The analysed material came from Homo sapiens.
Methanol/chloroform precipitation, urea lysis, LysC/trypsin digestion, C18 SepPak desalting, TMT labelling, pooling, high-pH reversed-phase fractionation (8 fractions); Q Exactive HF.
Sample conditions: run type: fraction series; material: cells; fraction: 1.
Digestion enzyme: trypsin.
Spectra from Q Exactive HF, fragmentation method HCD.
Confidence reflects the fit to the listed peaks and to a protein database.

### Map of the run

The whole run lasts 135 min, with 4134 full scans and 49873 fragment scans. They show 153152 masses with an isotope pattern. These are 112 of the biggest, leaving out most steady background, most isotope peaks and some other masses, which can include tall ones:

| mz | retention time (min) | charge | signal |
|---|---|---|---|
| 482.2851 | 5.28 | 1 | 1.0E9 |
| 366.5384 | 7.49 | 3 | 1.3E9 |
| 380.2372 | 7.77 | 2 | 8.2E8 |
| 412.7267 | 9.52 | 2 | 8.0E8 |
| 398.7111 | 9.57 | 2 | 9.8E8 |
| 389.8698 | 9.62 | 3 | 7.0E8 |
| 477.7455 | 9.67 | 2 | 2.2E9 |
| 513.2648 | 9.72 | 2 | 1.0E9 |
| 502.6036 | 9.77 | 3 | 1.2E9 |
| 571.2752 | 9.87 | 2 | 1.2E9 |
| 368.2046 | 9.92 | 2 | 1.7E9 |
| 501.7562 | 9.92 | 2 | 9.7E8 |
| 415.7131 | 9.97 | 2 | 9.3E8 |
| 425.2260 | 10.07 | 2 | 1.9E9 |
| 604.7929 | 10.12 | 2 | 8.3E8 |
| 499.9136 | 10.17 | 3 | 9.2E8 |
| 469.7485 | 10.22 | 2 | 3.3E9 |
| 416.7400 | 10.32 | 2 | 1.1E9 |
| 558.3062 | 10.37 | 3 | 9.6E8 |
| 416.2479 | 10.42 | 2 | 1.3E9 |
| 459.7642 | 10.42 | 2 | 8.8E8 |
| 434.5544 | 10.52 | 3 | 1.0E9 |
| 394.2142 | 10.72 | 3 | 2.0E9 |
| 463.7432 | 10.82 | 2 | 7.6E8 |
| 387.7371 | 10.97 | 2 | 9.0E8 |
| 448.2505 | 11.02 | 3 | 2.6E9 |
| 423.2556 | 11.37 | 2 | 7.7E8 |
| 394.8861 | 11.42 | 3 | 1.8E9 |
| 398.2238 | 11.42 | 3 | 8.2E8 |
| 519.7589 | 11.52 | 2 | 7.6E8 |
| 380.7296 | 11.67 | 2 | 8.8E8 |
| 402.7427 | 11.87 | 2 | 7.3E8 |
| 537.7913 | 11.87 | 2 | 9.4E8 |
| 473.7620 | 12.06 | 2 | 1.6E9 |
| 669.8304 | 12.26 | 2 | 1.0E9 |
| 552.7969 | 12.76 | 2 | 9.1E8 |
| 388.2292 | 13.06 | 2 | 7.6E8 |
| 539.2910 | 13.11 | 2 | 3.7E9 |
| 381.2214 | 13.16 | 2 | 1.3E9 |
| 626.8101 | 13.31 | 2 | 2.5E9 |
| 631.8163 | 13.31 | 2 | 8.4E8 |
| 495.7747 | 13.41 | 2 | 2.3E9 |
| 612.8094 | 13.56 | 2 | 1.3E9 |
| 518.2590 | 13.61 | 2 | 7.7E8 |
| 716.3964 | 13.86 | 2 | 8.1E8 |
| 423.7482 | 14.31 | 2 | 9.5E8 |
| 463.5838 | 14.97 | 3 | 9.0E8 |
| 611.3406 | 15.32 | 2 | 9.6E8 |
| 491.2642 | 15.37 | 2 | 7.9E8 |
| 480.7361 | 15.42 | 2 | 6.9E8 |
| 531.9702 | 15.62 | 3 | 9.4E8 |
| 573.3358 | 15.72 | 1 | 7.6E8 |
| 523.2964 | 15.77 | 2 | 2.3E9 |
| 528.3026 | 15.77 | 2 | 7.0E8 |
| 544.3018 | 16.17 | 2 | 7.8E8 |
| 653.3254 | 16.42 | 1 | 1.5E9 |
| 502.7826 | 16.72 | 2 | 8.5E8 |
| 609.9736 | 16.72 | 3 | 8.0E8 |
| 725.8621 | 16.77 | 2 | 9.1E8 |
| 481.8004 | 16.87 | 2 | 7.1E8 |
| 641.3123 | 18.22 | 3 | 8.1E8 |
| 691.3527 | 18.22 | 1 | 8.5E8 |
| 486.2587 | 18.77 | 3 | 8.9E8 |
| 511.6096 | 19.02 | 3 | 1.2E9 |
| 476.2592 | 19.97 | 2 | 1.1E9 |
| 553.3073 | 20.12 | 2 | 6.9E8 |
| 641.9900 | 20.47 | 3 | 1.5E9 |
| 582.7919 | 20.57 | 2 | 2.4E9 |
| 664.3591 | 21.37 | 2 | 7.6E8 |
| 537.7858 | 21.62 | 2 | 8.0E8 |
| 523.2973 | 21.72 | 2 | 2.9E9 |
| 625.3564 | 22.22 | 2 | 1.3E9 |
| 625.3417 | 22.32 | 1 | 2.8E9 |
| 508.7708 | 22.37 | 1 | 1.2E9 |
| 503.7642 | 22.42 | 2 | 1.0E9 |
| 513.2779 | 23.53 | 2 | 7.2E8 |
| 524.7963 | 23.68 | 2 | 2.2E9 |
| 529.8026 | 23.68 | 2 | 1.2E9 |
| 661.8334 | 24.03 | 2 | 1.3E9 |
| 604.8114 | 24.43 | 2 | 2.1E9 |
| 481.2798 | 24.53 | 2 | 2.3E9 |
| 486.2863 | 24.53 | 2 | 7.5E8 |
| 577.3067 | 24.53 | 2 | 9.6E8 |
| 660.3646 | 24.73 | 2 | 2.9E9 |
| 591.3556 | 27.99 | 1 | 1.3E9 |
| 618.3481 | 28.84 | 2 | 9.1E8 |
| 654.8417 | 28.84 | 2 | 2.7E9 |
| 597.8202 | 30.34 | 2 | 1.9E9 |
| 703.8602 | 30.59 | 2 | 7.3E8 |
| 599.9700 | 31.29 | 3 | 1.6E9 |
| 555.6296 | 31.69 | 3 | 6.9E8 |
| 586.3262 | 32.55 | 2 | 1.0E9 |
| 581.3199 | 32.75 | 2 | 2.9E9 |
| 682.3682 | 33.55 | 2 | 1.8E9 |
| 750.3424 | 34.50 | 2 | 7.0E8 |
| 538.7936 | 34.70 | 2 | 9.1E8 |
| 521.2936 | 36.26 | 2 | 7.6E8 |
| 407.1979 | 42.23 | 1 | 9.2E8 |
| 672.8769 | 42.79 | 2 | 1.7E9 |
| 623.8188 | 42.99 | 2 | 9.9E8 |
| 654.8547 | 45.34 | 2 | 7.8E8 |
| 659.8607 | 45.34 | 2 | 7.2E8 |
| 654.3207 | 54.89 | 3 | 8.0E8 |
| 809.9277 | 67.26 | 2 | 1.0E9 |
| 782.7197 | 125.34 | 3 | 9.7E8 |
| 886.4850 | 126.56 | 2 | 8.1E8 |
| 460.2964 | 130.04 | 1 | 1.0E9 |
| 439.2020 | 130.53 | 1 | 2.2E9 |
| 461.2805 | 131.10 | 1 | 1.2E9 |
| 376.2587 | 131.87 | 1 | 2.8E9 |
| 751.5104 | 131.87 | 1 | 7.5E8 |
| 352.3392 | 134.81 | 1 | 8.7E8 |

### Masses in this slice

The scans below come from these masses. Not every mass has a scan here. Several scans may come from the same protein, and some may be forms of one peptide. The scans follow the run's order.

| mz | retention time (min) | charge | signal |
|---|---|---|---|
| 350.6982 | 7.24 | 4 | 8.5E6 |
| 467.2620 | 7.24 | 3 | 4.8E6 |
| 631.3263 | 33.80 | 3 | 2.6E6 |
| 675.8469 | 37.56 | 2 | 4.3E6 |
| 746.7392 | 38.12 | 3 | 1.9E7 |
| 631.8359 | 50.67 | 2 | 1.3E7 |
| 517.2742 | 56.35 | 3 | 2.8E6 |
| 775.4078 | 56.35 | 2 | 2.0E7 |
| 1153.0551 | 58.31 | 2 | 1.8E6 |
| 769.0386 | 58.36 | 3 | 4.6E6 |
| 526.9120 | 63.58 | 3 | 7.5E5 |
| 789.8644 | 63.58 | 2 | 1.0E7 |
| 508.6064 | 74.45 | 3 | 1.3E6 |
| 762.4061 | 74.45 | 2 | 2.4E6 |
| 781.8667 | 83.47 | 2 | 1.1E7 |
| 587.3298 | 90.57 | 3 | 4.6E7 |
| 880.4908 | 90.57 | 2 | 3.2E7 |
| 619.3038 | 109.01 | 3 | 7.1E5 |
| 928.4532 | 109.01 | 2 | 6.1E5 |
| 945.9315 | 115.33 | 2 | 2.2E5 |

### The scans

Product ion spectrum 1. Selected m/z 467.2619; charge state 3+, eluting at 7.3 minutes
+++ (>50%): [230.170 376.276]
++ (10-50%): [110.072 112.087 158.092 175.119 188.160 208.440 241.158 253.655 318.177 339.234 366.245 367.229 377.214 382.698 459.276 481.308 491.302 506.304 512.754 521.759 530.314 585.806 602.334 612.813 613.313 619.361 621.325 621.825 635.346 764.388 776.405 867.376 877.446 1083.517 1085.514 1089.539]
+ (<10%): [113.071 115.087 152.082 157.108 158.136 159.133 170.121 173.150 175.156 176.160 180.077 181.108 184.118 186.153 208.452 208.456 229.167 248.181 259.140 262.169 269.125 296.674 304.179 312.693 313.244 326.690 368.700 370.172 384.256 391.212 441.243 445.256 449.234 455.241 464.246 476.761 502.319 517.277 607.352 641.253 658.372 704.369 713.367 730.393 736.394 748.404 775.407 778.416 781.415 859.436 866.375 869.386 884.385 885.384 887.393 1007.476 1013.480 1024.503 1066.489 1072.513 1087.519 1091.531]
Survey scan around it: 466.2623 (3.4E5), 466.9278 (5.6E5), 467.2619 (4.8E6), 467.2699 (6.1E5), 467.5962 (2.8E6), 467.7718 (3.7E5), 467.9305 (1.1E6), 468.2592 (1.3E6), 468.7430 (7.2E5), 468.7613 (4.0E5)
Call: [TMT6plex]-HREEQDK[TMT6plex] (confidence 0.99)
Matched peaks:
- 110.07: immonium H
- 112.09: immonium R-NH3
- 184.12: b1++
- 230.17: whole tag
- 253.66: b2-NH3++
- 262.17: b2++
- 318.18: b3-NH3++
- 326.69: b3++
- 339.23: a1
- 367.23: b1
- 376.28: y1
- 382.70: b4-NH3++
- 391.21: b4++
- 455.24: b5++
- 491.30: y2
- 506.30: b2-NH3
- 512.75: b6++
- 517.28: y6++
- 602.33: y3-NH3
- 619.36: y3
- 635.35: b3-NH3
- 730.39: y4-H2O
- 748.40: y4
- 764.39: b4-NH3
- 781.42: b4
- 859.44: y5-H2O
- 877.45: y5
- 1007.48: b6-NH3
- 1024.50: b6

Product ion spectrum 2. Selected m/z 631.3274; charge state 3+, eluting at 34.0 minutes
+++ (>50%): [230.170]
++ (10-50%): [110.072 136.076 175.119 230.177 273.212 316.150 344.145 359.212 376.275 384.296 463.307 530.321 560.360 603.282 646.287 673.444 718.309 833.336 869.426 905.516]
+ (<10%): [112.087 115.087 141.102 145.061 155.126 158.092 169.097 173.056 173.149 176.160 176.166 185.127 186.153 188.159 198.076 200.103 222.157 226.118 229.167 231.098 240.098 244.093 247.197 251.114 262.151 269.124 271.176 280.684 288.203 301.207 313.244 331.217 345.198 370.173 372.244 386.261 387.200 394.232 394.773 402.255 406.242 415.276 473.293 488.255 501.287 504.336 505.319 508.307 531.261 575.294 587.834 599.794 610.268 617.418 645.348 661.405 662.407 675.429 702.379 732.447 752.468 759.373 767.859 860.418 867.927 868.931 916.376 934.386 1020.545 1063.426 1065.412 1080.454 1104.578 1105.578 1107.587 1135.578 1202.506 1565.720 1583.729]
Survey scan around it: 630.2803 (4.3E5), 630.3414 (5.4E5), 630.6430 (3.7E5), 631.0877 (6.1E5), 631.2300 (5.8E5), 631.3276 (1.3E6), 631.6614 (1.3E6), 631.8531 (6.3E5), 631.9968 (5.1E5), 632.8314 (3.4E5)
Call: [TMT6plex]-EEDDDTERLPSK[TMT6plex] (confidence 0.99)
Matched peaks:
- 112.09: immonium R-NH3
- 230.17: whole tag
- 280.68: y3++
- 331.22: a1
- 359.21: b1
- 376.28: y1
- 387.20: TER internal
- 415.28: y5++
- 463.31: y2
- 488.26: b2
- 530.32: y7++
- 560.36: y3
- 587.83: y8++
- 603.28: b3
- 610.27: b8++
- 645.35: y9++
- 673.44: y4
- 718.31: b4
- 833.34: b5
- 916.38: b6-H2O
- 934.39: b6
- 1063.43: b7
- 1202.51: b8-NH3

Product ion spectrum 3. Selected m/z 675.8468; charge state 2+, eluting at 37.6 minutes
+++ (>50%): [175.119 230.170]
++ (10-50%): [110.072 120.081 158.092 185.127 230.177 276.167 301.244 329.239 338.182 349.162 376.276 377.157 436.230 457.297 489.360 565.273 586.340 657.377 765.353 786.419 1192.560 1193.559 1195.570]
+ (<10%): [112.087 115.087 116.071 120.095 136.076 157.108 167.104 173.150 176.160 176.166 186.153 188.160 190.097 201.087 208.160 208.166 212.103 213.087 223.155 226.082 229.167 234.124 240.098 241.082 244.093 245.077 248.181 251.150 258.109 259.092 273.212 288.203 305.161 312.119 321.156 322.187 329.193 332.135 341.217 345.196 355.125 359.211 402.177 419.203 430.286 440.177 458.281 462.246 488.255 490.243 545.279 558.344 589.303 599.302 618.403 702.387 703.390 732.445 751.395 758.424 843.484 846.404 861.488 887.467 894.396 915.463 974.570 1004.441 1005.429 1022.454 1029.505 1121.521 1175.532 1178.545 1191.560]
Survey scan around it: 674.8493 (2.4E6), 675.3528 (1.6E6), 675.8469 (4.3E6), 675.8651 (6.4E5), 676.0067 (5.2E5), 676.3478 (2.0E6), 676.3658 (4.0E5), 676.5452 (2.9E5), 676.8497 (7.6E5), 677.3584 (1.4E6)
Call: [TMT6plex]-VQEAEENFR (confidence 0.99)
Matched peaks:
- 112.09: immonium R-NH3
- 120.08: immonium F
- 157.11: y1-H2O
- 158.09: y1-NH3
- 175.12: y1
- 230.17: whole tag
- 301.24: a1
- 305.16: y2-NH3
- 322.19: y2
- 329.24: b1
- 419.20: y3-NH3
- 436.23: y3
- 457.30: b2
- 558.34: a3
- 565.27: y4
- 586.34: b3
- 657.38: b4
- 758.42: a5
- 765.35: y6
- 786.42: b5
- 887.47: a6
- 894.40: y7
- 915.46: b6
- 1004.44: y8-H2O
- 1005.43: y8-NH3
- 1022.45: y8
- 1029.51: b7

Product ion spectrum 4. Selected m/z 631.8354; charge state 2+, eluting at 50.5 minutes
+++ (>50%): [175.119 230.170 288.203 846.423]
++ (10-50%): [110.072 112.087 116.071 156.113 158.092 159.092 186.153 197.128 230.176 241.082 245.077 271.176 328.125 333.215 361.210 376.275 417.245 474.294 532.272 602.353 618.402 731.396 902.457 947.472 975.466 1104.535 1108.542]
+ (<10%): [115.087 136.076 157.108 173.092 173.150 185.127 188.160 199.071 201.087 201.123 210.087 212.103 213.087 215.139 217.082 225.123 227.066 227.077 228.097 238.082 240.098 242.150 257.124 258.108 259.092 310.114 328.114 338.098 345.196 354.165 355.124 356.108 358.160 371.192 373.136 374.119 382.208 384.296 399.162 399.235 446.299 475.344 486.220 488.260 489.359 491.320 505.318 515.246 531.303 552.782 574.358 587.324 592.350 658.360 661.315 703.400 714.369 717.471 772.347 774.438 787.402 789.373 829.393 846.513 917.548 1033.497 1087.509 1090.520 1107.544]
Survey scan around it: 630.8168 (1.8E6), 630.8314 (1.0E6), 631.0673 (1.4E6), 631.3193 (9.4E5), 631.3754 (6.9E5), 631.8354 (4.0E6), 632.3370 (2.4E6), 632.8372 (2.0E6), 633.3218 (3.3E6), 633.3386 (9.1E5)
Call: [TMT6plex]-MLQEDELR (confidence 0.99)
Matched peaks:
- 112.09: immonium R-NH3
- 157.11: y1-H2O
- 158.09: y1-NH3
- 175.12: y1
- 217.08: ED-CO internal
- 227.07: ED-H2O internal
- 230.17: whole tag
- 240.10: QE-H2O internal
- 242.15: LQ internal
- 245.08: ED internal
- 258.11: QE internal
- 271.18: y2-NH3
- 288.20: y2
- 333.22: a1
- 355.12: QED-H2O internal
- 356.11: EDE-H2O internal
- 358.16: DEL internal
- 361.21: b1
- 371.19: LQE internal
- 373.14: QED internal
- 374.12: EDE internal
- 399.24: y3-H2O
- 417.25: y3
- 446.30: a2
- 474.29: b2
- 486.22: LQED internal
- 515.25: y4-NH3
- 532.27: y4
- 574.36: a3
- 602.35: b3
- 661.32: y5
- 703.40: a4
- 714.37: b4-NH3
- 731.40: b4
- 772.35: y6-NH3
- 789.37: y6
- 829.39: b5-NH3
- 846.42: b5
- 902.46: y7
- 947.47: a6
- 975.47: b6

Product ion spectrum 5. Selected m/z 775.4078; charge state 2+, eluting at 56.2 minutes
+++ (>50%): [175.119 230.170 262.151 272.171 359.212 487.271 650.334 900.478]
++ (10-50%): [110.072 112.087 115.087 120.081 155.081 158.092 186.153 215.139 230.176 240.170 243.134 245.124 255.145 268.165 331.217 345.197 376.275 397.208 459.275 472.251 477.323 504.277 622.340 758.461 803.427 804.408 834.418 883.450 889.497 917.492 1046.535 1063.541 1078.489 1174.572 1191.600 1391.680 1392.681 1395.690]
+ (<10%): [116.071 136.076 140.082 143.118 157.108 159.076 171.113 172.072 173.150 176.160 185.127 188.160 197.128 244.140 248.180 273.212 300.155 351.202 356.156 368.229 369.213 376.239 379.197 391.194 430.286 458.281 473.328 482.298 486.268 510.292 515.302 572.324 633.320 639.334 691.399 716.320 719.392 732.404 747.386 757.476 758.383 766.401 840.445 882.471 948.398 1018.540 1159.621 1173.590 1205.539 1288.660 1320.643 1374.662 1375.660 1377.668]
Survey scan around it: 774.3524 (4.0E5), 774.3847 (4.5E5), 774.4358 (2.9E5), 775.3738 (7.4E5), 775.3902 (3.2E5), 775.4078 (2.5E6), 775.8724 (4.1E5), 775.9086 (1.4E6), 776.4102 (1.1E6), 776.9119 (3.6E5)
Call: [TMT6plex]-EQYPGIEIESR (confidence 0.99)
Matched peaks:
- 112.09: immonium R-NH3
- 136.08: immonium Y
- 143.12: GI-CO internal
- 155.08: PG internal
- 157.11: y1-H2O
- 158.09: y1-NH3
- 171.11: GI internal
- 175.12: y1
- 215.14: IE-CO internal
- 230.17: whole tag
- 243.13: IE internal
- 244.14: y2-H2O
- 245.12: y2-NH3
- 262.15: y2
- 268.17: PGI internal
- 300.16: GIE internal
- 331.22: a1
- 359.21: b1
- 391.19: y3
- 397.21: PGIE internal
- 459.28: a2
- 486.27: y4-H2O
- 487.27: b2
- 504.28: y4
- 510.29: PGIEI internal
- 622.34: a3
- 633.32: y5
- 639.33: PGIEIE internal
- 650.33: b3
- 747.39: b4
- 766.40: precursor-H2O++
- 803.43: y7
- 804.41: b5
- 882.47: y8-H2O
- 883.45: y8-NH3
- 889.50: a6
- 900.48: y8
- 917.49: b6
- 1018.54: a7
- 1046.54: b7
- 1063.54: y9
- 1159.62: b8
- 1173.59: y10-H2O
- 1174.57: y10-NH3
- 1191.60: y10
- 1288.66: b9
Likely also present: [TMT6plex]-DLGGFDEDAEPR/2 at m/z 775.37, with y2 272.17, b2 458.28, y4 472.25, b3 515.30, b4 572.32, y6 716.32, b5 719.39, b6 834.42, b8 1078.49, y11 1205.54

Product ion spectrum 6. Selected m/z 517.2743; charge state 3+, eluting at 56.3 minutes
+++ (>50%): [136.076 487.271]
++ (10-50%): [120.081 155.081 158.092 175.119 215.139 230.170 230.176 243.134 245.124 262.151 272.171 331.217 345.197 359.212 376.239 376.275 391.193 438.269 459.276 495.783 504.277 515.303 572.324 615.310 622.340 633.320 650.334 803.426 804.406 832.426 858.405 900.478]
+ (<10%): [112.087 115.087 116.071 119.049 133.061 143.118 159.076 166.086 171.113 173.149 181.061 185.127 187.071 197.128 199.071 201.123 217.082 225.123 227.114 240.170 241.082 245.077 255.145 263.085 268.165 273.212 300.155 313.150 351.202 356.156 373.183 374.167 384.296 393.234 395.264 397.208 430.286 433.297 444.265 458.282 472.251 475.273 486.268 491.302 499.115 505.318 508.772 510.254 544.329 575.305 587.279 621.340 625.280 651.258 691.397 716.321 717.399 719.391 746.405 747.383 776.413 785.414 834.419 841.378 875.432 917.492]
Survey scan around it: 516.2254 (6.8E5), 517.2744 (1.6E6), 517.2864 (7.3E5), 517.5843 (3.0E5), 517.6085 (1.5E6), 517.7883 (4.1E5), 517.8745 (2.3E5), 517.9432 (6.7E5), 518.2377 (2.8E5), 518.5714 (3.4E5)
Same neutral mass as scan 5, in a different charge state and at about the same time. Shared peaks include that scan's b6, y1, y2, y3, y4, y5, y7 and y8.
Call: [TMT6plex]-EQYPGIEIESR (confidence 0.99)
Matched peaks:
- 112.09: immonium R-NH3
- 136.08: immonium Y
- 143.12: GI-CO internal
- 155.08: PG internal
- 158.09: y1-NH3
- 171.11: GI internal
- 175.12: y1
- 199.07: ES-H2O internal
- 215.14: IE-CO internal
- 217.08: ES internal
- 225.12: IE-H2O internal
- 230.17: whole tag
- 243.13: IE internal
- 245.12: y2-NH3
- 262.15: y2
- 268.17: PGI internal
- 300.16: GIE internal
- 331.22: a1
- 359.21: b1
- 373.18: y3-H2O
- 374.17: y3-NH3
- 391.19: y3
- 397.21: PGIE internal
- 459.28: a2
- 486.27: y4-H2O
- 487.27: b2
- 504.28: y4
- 615.31: y5-H2O
- 622.34: a3
- 633.32: y5
- 650.33: b3
- 746.41: y6
- 747.38: b4
- 776.41: a5
- 785.41: y7-H2O
- 803.43: y7
- 804.41: b5
- 900.48: y8
- 917.49: b6
Likely also present: [TMT6plex]-DLGGFDEDAEPR/3 at m/z 517.25, with y2 272.17, b2 458.28, y4 472.25, b3 515.30, b4 572.32, y5 587.28, y6 716.32, b5 719.39, b6 834.42

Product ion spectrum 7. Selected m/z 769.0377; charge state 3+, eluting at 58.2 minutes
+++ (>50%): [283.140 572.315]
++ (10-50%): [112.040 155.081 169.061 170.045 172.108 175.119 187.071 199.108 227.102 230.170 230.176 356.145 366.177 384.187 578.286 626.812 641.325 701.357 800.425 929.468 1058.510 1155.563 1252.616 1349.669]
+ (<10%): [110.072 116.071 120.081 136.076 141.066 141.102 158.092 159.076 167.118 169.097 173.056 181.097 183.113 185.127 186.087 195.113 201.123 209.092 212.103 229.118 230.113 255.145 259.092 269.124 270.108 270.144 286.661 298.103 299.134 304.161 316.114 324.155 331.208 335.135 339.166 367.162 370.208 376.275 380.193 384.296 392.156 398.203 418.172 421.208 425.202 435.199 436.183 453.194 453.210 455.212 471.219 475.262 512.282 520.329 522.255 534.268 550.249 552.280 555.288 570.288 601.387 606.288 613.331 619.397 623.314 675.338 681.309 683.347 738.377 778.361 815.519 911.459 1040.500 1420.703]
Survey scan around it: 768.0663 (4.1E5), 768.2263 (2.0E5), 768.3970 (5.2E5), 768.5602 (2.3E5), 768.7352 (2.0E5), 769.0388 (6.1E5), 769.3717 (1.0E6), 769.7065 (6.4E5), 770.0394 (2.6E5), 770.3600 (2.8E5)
Call: [Acetyl]-SGEPGQTSVAPPPEEVEPGSGVR (confidence 0.99)
Matched peaks:
- 141.10: AP-CO internal
- 155.08: PG internal
- 158.09: y1-NH3
- 159.08: a2
- 167.12: PP-CO internal
- 169.06: b2-H2O
- 169.10: AP internal
- 175.12: y1
- 186.09: GQ internal
- 187.07: b2
- 195.11: PP internal
- 199.11: EP-CO internal
- 201.12: EV-CO internal
- 209.09: EP-H2O internal
- 212.10: QT-H2O internal
- 227.10: EP internal
- 229.12: EV internal
- 230.11: QT internal
- 259.09: EE internal
- 283.14: PGQ internal
- 286.66: y6++
- 298.10: b3-H2O
- 299.13: PGSG internal
- 316.11: b3
- 324.16: PPE internal
- 331.21: y3
- 356.15: PEE internal
- 384.19: PGQT internal
- 398.20: PGSGV internal
- 421.21: PPPE internal
- 453.19: PPEE internal
- 455.21: PEEV internal
- 471.22: PGQTS internal
- 475.26: y5
- 550.25: PPPEE internal
- 555.29: y6-NH3
- 570.29: PGQTSV internal
- 572.32: y6
- 578.29: y11++
- 626.81: y12++
- 675.34: y13++
- 681.31: PPEEVE internal
- 683.35: y7-H2O
- 701.36: y7
- 800.43: y8
- 911.46: y9-H2O
- 929.47: y9
- 1040.50: y10-H2O
- 1058.51: y10
- 1155.56: y11
- 1252.62: y12
- 1349.67: y13
- 1420.70: y14

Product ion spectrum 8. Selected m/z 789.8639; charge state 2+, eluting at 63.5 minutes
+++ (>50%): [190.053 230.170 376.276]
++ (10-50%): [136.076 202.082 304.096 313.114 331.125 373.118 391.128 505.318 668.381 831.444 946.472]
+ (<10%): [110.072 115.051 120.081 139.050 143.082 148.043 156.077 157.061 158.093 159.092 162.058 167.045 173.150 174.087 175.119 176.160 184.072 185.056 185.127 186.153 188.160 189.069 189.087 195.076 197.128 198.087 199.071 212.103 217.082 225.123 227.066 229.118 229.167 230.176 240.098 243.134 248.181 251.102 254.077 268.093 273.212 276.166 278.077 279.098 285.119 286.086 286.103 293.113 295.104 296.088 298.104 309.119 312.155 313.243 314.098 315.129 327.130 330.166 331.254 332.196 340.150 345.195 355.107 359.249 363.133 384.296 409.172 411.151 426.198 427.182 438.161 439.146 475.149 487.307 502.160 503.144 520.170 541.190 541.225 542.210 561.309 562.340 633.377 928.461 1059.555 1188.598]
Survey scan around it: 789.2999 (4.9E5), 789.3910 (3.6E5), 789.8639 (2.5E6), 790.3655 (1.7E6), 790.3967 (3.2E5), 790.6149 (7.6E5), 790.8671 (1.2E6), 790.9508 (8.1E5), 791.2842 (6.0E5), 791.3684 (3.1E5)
Call: [Acetyl]-M[Oxidation]NSELDYYEK[TMT6plex] (confidence 0.99)
Matched peaks:
- 136.08: immonium Y
- 162.06: a1
- 174.09: NS-CO internal
- 184.07: NS-H2O internal
- 189.09: SE-CO internal
- 190.05: b1
- 199.07: SE-H2O internal
- 202.08: NS internal
- 217.08: SE internal
- 225.12: EL-H2O internal
- 229.12: LD internal
- 230.17: whole tag
- 240.10: b2-CH4SO
- 243.13: EL internal
- 251.10: DY-CO internal
- 279.10: DY internal
- 286.09: b2-H2O
- 293.11: YE internal
- 304.10: b2
- 312.16: SEL-H2O internal
- 313.11: NSE-H2O internal
- 327.13: b3-CH4SO
- 330.17: SEL internal
- 331.13: NSE internal
- 359.25: y1-NH3
- 363.13: a3
- 373.12: b3-H2O
- 376.28: y1
- 391.13: b3
- 487.31: y2-H2O
- 502.16: b4-H2O
- 503.14: b4-NH3
- 505.32: y2
- 520.17: b4
- 668.38: y3
- 831.44: y4
- 928.46: y5-H2O
- 946.47: y5
- 1059.56: y6
- 1188.60: y7

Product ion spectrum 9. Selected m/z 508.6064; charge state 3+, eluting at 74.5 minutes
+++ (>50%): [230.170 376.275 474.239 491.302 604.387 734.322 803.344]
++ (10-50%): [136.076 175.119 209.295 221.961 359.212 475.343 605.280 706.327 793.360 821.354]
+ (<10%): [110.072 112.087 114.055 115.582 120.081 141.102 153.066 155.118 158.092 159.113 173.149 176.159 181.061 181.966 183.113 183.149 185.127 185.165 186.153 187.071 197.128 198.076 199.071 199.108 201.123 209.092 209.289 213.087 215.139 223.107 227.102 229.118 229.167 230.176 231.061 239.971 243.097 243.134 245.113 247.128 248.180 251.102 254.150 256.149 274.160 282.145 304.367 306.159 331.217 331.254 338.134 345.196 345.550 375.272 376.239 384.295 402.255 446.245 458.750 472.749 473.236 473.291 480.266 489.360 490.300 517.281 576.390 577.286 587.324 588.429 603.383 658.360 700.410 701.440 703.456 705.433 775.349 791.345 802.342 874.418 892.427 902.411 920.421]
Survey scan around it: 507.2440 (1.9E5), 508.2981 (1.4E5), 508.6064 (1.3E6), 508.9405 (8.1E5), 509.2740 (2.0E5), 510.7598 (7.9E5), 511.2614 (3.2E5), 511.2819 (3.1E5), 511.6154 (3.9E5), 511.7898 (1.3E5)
Call: [TMT6plex]-EDMESVLDK[TMT6plex] (confidence 0.99)
Matched peaks:
- 201.12: LD-CO internal
- 229.12: LD internal
- 230.17: whole tag
- 331.22: a1
- 359.21: b1
- 376.28: y1
- 446.25: a2
- 473.29: y2-H2O
- 474.24: b2
- 491.30: y2
- 577.29: a3
- 604.39: y3
- 605.28: b3
- 703.46: y4
- 706.33: a4
- 734.32: b4
- 793.36: a5
- 803.34: b5-H2O
- 821.35: b5
- 892.43: a6
- 902.41: b6-H2O
- 920.42: b6

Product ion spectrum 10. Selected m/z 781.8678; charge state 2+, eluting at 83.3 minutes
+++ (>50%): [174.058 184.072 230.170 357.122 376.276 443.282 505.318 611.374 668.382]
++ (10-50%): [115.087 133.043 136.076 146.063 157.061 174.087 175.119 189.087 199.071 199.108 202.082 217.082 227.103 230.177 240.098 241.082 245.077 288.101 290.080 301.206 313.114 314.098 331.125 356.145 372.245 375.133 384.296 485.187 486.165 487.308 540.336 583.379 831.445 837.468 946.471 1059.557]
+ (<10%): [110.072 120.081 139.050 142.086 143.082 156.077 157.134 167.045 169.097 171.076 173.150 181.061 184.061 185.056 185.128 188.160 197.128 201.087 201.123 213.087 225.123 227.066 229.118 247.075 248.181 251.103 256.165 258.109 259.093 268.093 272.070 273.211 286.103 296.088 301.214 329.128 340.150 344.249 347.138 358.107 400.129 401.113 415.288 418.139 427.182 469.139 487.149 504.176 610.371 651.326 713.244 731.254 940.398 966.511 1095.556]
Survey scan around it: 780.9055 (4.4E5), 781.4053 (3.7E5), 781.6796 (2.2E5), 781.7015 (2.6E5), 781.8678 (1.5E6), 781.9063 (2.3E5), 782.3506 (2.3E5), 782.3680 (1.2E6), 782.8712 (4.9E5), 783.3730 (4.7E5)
Compared with scan 8, this peptide measures about 15.99 Da lighter. The peaks in common include scan 8's y1, y2, y3, y4, y5 and y6. Moved by the same mass: scan 8's b1 to 174.06, b2 to 288.10, b3 to 375.13, b4 to 504.18.
Call: [Acetyl]-MNSELDYYEK[TMT6plex] (confidence 0.99)
Matched peaks:
- 136.08: immonium Y
- 146.06: a1
- 174.06: b1
- 230.17: whole tag
- 288.10: b2
- 313.11: NSE-H2O internal
- 331.13: NSE internal
- 347.14: a3
- 357.12: b3-H2O
- 358.11: b3-NH3
- 375.13: b3
- 376.28: y1
- 486.17: b4-H2O
- 487.15: b4-NH3
- 487.31: y2-H2O
- 504.18: b4
- 505.32: y2
- 668.38: y3
- 831.45: y4
- 946.47: y5
- 1059.56: y6

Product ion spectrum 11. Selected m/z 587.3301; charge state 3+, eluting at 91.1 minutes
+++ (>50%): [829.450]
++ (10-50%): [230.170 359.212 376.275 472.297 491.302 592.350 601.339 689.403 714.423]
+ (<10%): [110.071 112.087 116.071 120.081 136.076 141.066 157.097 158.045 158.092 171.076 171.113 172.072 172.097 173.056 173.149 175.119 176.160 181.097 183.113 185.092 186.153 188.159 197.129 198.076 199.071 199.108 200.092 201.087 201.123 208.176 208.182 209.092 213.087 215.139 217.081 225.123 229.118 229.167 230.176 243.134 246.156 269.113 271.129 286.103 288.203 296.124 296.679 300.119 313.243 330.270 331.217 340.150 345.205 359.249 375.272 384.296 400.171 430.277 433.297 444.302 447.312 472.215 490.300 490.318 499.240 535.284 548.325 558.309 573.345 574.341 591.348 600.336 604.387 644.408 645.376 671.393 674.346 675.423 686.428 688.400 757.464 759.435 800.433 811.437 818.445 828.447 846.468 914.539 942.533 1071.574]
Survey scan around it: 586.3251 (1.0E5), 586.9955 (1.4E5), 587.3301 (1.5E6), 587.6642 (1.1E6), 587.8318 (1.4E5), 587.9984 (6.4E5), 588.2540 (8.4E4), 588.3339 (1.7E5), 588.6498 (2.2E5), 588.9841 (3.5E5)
Call: [TMT6plex]-EIEIDIEPTDK[TMT6plex] (confidence 0.99)
Matched peaks:
- 171.11: PT-CO internal
- 181.10: PT-H2O internal
- 199.07: TD-H2O internal
- 199.11: PT internal
- 201.12: ID-CO internal
- 215.14: IE-CO internal
- 217.08: TD internal
- 225.12: IE-H2O internal
- 229.12: ID internal
- 230.17: whole tag
- 243.13: IE internal
- 246.16: y2++
- 296.68: y3++
- 331.22: a1
- 345.21: y4++
- 359.21: b1
- 359.25: y1-NH3
- 376.28: y1
- 444.30: a2
- 472.30: b2
- 491.30: y2
- 573.35: a3
- 574.34: y3-H2O
- 592.35: y3
- 601.34: b3
- 671.39: y4-H2O
- 686.43: a4
- 689.40: y4
- 714.42: b4
- 800.43: y5-H2O
- 811.44: b5-H2O
- 818.45: y5
- 829.45: b5
- 914.54: a6
- 942.53: b6
- 1071.57: b7

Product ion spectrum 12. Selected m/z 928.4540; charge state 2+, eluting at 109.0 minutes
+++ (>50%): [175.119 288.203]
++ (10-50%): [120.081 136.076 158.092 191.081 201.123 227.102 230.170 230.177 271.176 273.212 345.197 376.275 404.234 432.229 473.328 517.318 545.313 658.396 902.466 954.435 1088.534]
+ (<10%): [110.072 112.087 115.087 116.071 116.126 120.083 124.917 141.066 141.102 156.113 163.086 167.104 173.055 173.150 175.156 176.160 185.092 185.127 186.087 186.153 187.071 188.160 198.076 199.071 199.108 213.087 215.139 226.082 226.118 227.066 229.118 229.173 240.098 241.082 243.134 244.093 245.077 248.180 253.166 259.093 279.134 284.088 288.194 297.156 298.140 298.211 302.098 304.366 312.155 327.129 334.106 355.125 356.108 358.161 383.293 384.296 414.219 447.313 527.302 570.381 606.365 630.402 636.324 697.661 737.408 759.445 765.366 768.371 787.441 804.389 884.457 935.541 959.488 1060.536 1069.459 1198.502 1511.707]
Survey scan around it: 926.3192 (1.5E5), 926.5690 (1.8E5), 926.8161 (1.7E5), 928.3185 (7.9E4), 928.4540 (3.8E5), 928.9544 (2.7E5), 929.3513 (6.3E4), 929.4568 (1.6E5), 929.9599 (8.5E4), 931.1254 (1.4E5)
Call: [TMT6plex]-DSLLQ[Deamidated]DGEFSMDLR (confidence 0.99)
Matched peaks:
- 112.09: immonium R-NH3
- 120.08: immonium F
- 158.09: y1-NH3
- 173.06: DG internal
- 175.12: y1
- 187.07: GE internal
- 201.12: SL internal
- 215.14: LQ[Deamidated]-CO internal
- 229.12: DL internal
- 230.17: whole tag
- 243.13: LQ[Deamidated] internal
- 245.08: Q[Deamidated]D internal
- 271.18: y2-NH3
- 288.20: y2
- 302.10: Q[Deamidated]DG internal
- 334.11: SMD internal
- 345.20: b1
- 358.16: LQ[Deamidated]D internal
- 404.23: a2
- 414.22: b2-H2O
- 432.23: b2
- 517.32: a3
- 527.30: b3-H2O
- 545.31: b3
- 630.40: a4
- 658.40: b4
- 759.45: a5
- 768.37: y6
- 787.44: b5
- 884.46: b6-H2O
- 902.47: b6
- 954.44: y8
- 959.49: b7
- 1060.54: a8
- 1069.46: y9
- 1088.53: b8
- 1198.50: y10
- 1511.71: y13

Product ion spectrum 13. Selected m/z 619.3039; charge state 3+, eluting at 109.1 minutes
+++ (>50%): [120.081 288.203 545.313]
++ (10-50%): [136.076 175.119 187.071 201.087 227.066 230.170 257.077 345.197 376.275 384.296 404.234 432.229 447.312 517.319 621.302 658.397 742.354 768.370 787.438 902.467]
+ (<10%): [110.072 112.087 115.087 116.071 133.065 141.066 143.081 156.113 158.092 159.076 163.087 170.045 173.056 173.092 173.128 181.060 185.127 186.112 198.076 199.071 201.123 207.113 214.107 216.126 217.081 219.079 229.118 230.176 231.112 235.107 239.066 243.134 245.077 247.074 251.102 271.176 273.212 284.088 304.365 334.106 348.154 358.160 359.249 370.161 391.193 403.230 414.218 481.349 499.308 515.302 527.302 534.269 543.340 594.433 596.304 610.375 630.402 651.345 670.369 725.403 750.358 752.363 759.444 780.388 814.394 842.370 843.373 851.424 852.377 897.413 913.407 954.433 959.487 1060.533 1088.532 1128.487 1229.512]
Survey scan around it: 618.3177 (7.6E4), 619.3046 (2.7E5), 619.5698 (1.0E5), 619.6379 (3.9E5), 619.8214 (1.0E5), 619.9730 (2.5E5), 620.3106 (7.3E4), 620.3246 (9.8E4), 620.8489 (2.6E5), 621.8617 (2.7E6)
Same neutral mass as scan 12, in a different charge state and at about the same time. The peaks in common include that scan's b5, b6, b7, b8, y1, y2, y6 and y8.
Call: [TMT6plex]-DSLLQ[Deamidated]DGEFSMDLR (confidence 0.99)
Matched peaks:
- 112.09: immonium R-NH3
- 120.08: immonium F
- 158.09: y1-NH3
- 159.08: GE-CO internal
- 173.06: DG internal
- 173.13: SL-CO internal
- 175.12: y1
- 187.07: GE internal
- 201.12: SL internal
- 207.11: FS-CO internal
- 217.08: Q[Deamidated]D-CO internal
- 219.08: SM internal
- 229.12: DL internal
- 230.17: whole tag
- 235.11: FS internal
- 243.13: LQ[Deamidated] internal
- 245.08: Q[Deamidated]D internal
- 247.07: MD internal
- 271.18: y2-NH3
- 288.20: y2
- 334.11: SMD internal
- 345.20: b1
- 358.16: LQ[Deamidated]D internal
- 403.23: y3
- 404.23: a2
- 414.22: b2-H2O
- 432.23: b2
- 517.32: a3
- 527.30: b3-H2O
- 534.27: y4
- 545.31: b3
- 621.30: y5
- 630.40: a4
- 658.40: b4
- 750.36: y6-H2O
- 759.44: a5
- 768.37: y6
- 787.44: b5
- 897.41: y7
- 902.47: b6
- 954.43: y8
- 959.49: b7
- 1060.53: a8
- 1088.53: b8

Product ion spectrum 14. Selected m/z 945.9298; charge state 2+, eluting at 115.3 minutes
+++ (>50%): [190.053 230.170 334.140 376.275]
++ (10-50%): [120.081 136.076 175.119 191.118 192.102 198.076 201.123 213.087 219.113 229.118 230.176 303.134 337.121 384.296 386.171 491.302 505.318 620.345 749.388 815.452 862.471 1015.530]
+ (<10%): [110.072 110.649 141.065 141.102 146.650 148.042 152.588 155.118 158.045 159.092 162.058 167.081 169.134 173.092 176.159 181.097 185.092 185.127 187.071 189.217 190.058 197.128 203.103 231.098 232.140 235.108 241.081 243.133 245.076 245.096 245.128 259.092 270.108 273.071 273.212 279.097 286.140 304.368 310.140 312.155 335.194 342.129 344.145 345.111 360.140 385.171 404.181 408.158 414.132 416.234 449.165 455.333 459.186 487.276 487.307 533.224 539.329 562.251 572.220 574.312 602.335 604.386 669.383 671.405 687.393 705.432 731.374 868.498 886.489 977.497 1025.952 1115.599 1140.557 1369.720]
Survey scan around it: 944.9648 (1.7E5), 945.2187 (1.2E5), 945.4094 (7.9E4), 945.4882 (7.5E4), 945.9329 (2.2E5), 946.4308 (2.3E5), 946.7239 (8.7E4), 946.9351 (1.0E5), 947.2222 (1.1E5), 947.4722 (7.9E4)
Call: [Acetyl]-M[Oxidation]FADLDYDIEEDK[TMT6plex] (confidence 0.99)
Matched peaks:
- 120.08: immonium F
- 136.08: immonium Y
- 162.06: a1
- 190.05: b1
- 230.17: whole tag
- 334.14: FAD internal
- 337.12: b2
- 344.15: DLD internal
- 376.28: y1
- 408.16: b3
- 459.19: b4-CH4SO
- 491.30: y2
- 602.34: y3-H2O
- 620.35: y3
- 731.37: y4-H2O
- 749.39: y4
- 862.47: y5
- 977.50: y6
- 1140.56: y7

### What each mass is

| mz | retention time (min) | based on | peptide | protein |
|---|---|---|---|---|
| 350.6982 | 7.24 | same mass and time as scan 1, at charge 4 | [TMT6plex]-HREEQDK[TMT6plex] | CDK11A (or a close relative) |
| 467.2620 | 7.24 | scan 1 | [TMT6plex]-HREEQDK[TMT6plex] | CDK11A (or a close relative) |
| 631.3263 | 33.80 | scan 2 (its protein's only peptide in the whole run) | [TMT6plex]-EEDDDTERLPSK[TMT6plex] | CNPY4 (rests on one peptide) |
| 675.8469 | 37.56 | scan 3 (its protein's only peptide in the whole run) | [TMT6plex]-VQEAEENFR | TTC39A (rests on one peptide) |
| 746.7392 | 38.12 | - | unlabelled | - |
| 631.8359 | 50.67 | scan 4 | [TMT6plex]-MLQEDELR | ARF5 |
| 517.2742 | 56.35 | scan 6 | [TMT6plex]-EQYPGIEIESR | MIEN1 |
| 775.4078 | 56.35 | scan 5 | [TMT6plex]-EQYPGIEIESR | MIEN1 |
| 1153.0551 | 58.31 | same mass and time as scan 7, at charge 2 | [Acetyl]-SGEPGQTSVAPPPEEVEPGSGVR | MIEN1 |
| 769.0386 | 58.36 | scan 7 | [Acetyl]-SGEPGQTSVAPPPEEVEPGSGVR | MIEN1 |
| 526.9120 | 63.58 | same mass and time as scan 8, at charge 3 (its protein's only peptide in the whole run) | [Acetyl]-M[Oxidation]NSELDYYEK[TMT6plex] | SULT1E1 (rests on one peptide) |
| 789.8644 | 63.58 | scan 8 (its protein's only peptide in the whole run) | [Acetyl]-M[Oxidation]NSELDYYEK[TMT6plex] | SULT1E1 (rests on one peptide) |
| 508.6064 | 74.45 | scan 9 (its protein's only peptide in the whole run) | [TMT6plex]-EDMESVLDK[TMT6plex] | SRPRA (rests on one peptide) |
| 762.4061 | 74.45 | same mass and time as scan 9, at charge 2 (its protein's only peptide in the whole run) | [TMT6plex]-EDMESVLDK[TMT6plex] | SRPRA (rests on one peptide) |
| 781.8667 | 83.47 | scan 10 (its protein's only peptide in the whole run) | [Acetyl]-MNSELDYYEK[TMT6plex] | SULT1E1 (rests on one peptide) |
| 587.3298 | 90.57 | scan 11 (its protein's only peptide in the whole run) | [TMT6plex]-EIEIDIEPTDK[TMT6plex] | NEDD8 (rests on one peptide) |
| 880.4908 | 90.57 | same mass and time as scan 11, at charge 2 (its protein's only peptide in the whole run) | [TMT6plex]-EIEIDIEPTDK[TMT6plex] | NEDD8 (rests on one peptide) |
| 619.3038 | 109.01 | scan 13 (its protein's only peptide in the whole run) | [TMT6plex]-DSLLQ[Deamidated]DGEFSMDLR | PFN1 (rests on one peptide) |
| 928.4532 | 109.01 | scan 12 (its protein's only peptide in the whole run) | [TMT6plex]-DSLLQ[Deamidated]DGEFSMDLR | PFN1 (rests on one peptide) |
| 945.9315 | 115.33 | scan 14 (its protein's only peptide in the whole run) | [Acetyl]-M[Oxidation]FADLDYDIEEDK[TMT6plex] | PICK1 (rests on one peptide) |

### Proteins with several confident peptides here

- Scans 5, 6 and 7: 2 peptides of Migration and invasion enhancer 1 (MIEN1, Q9BRT3). These scans cover residues 2-24 and 48-58 of its 115 residues.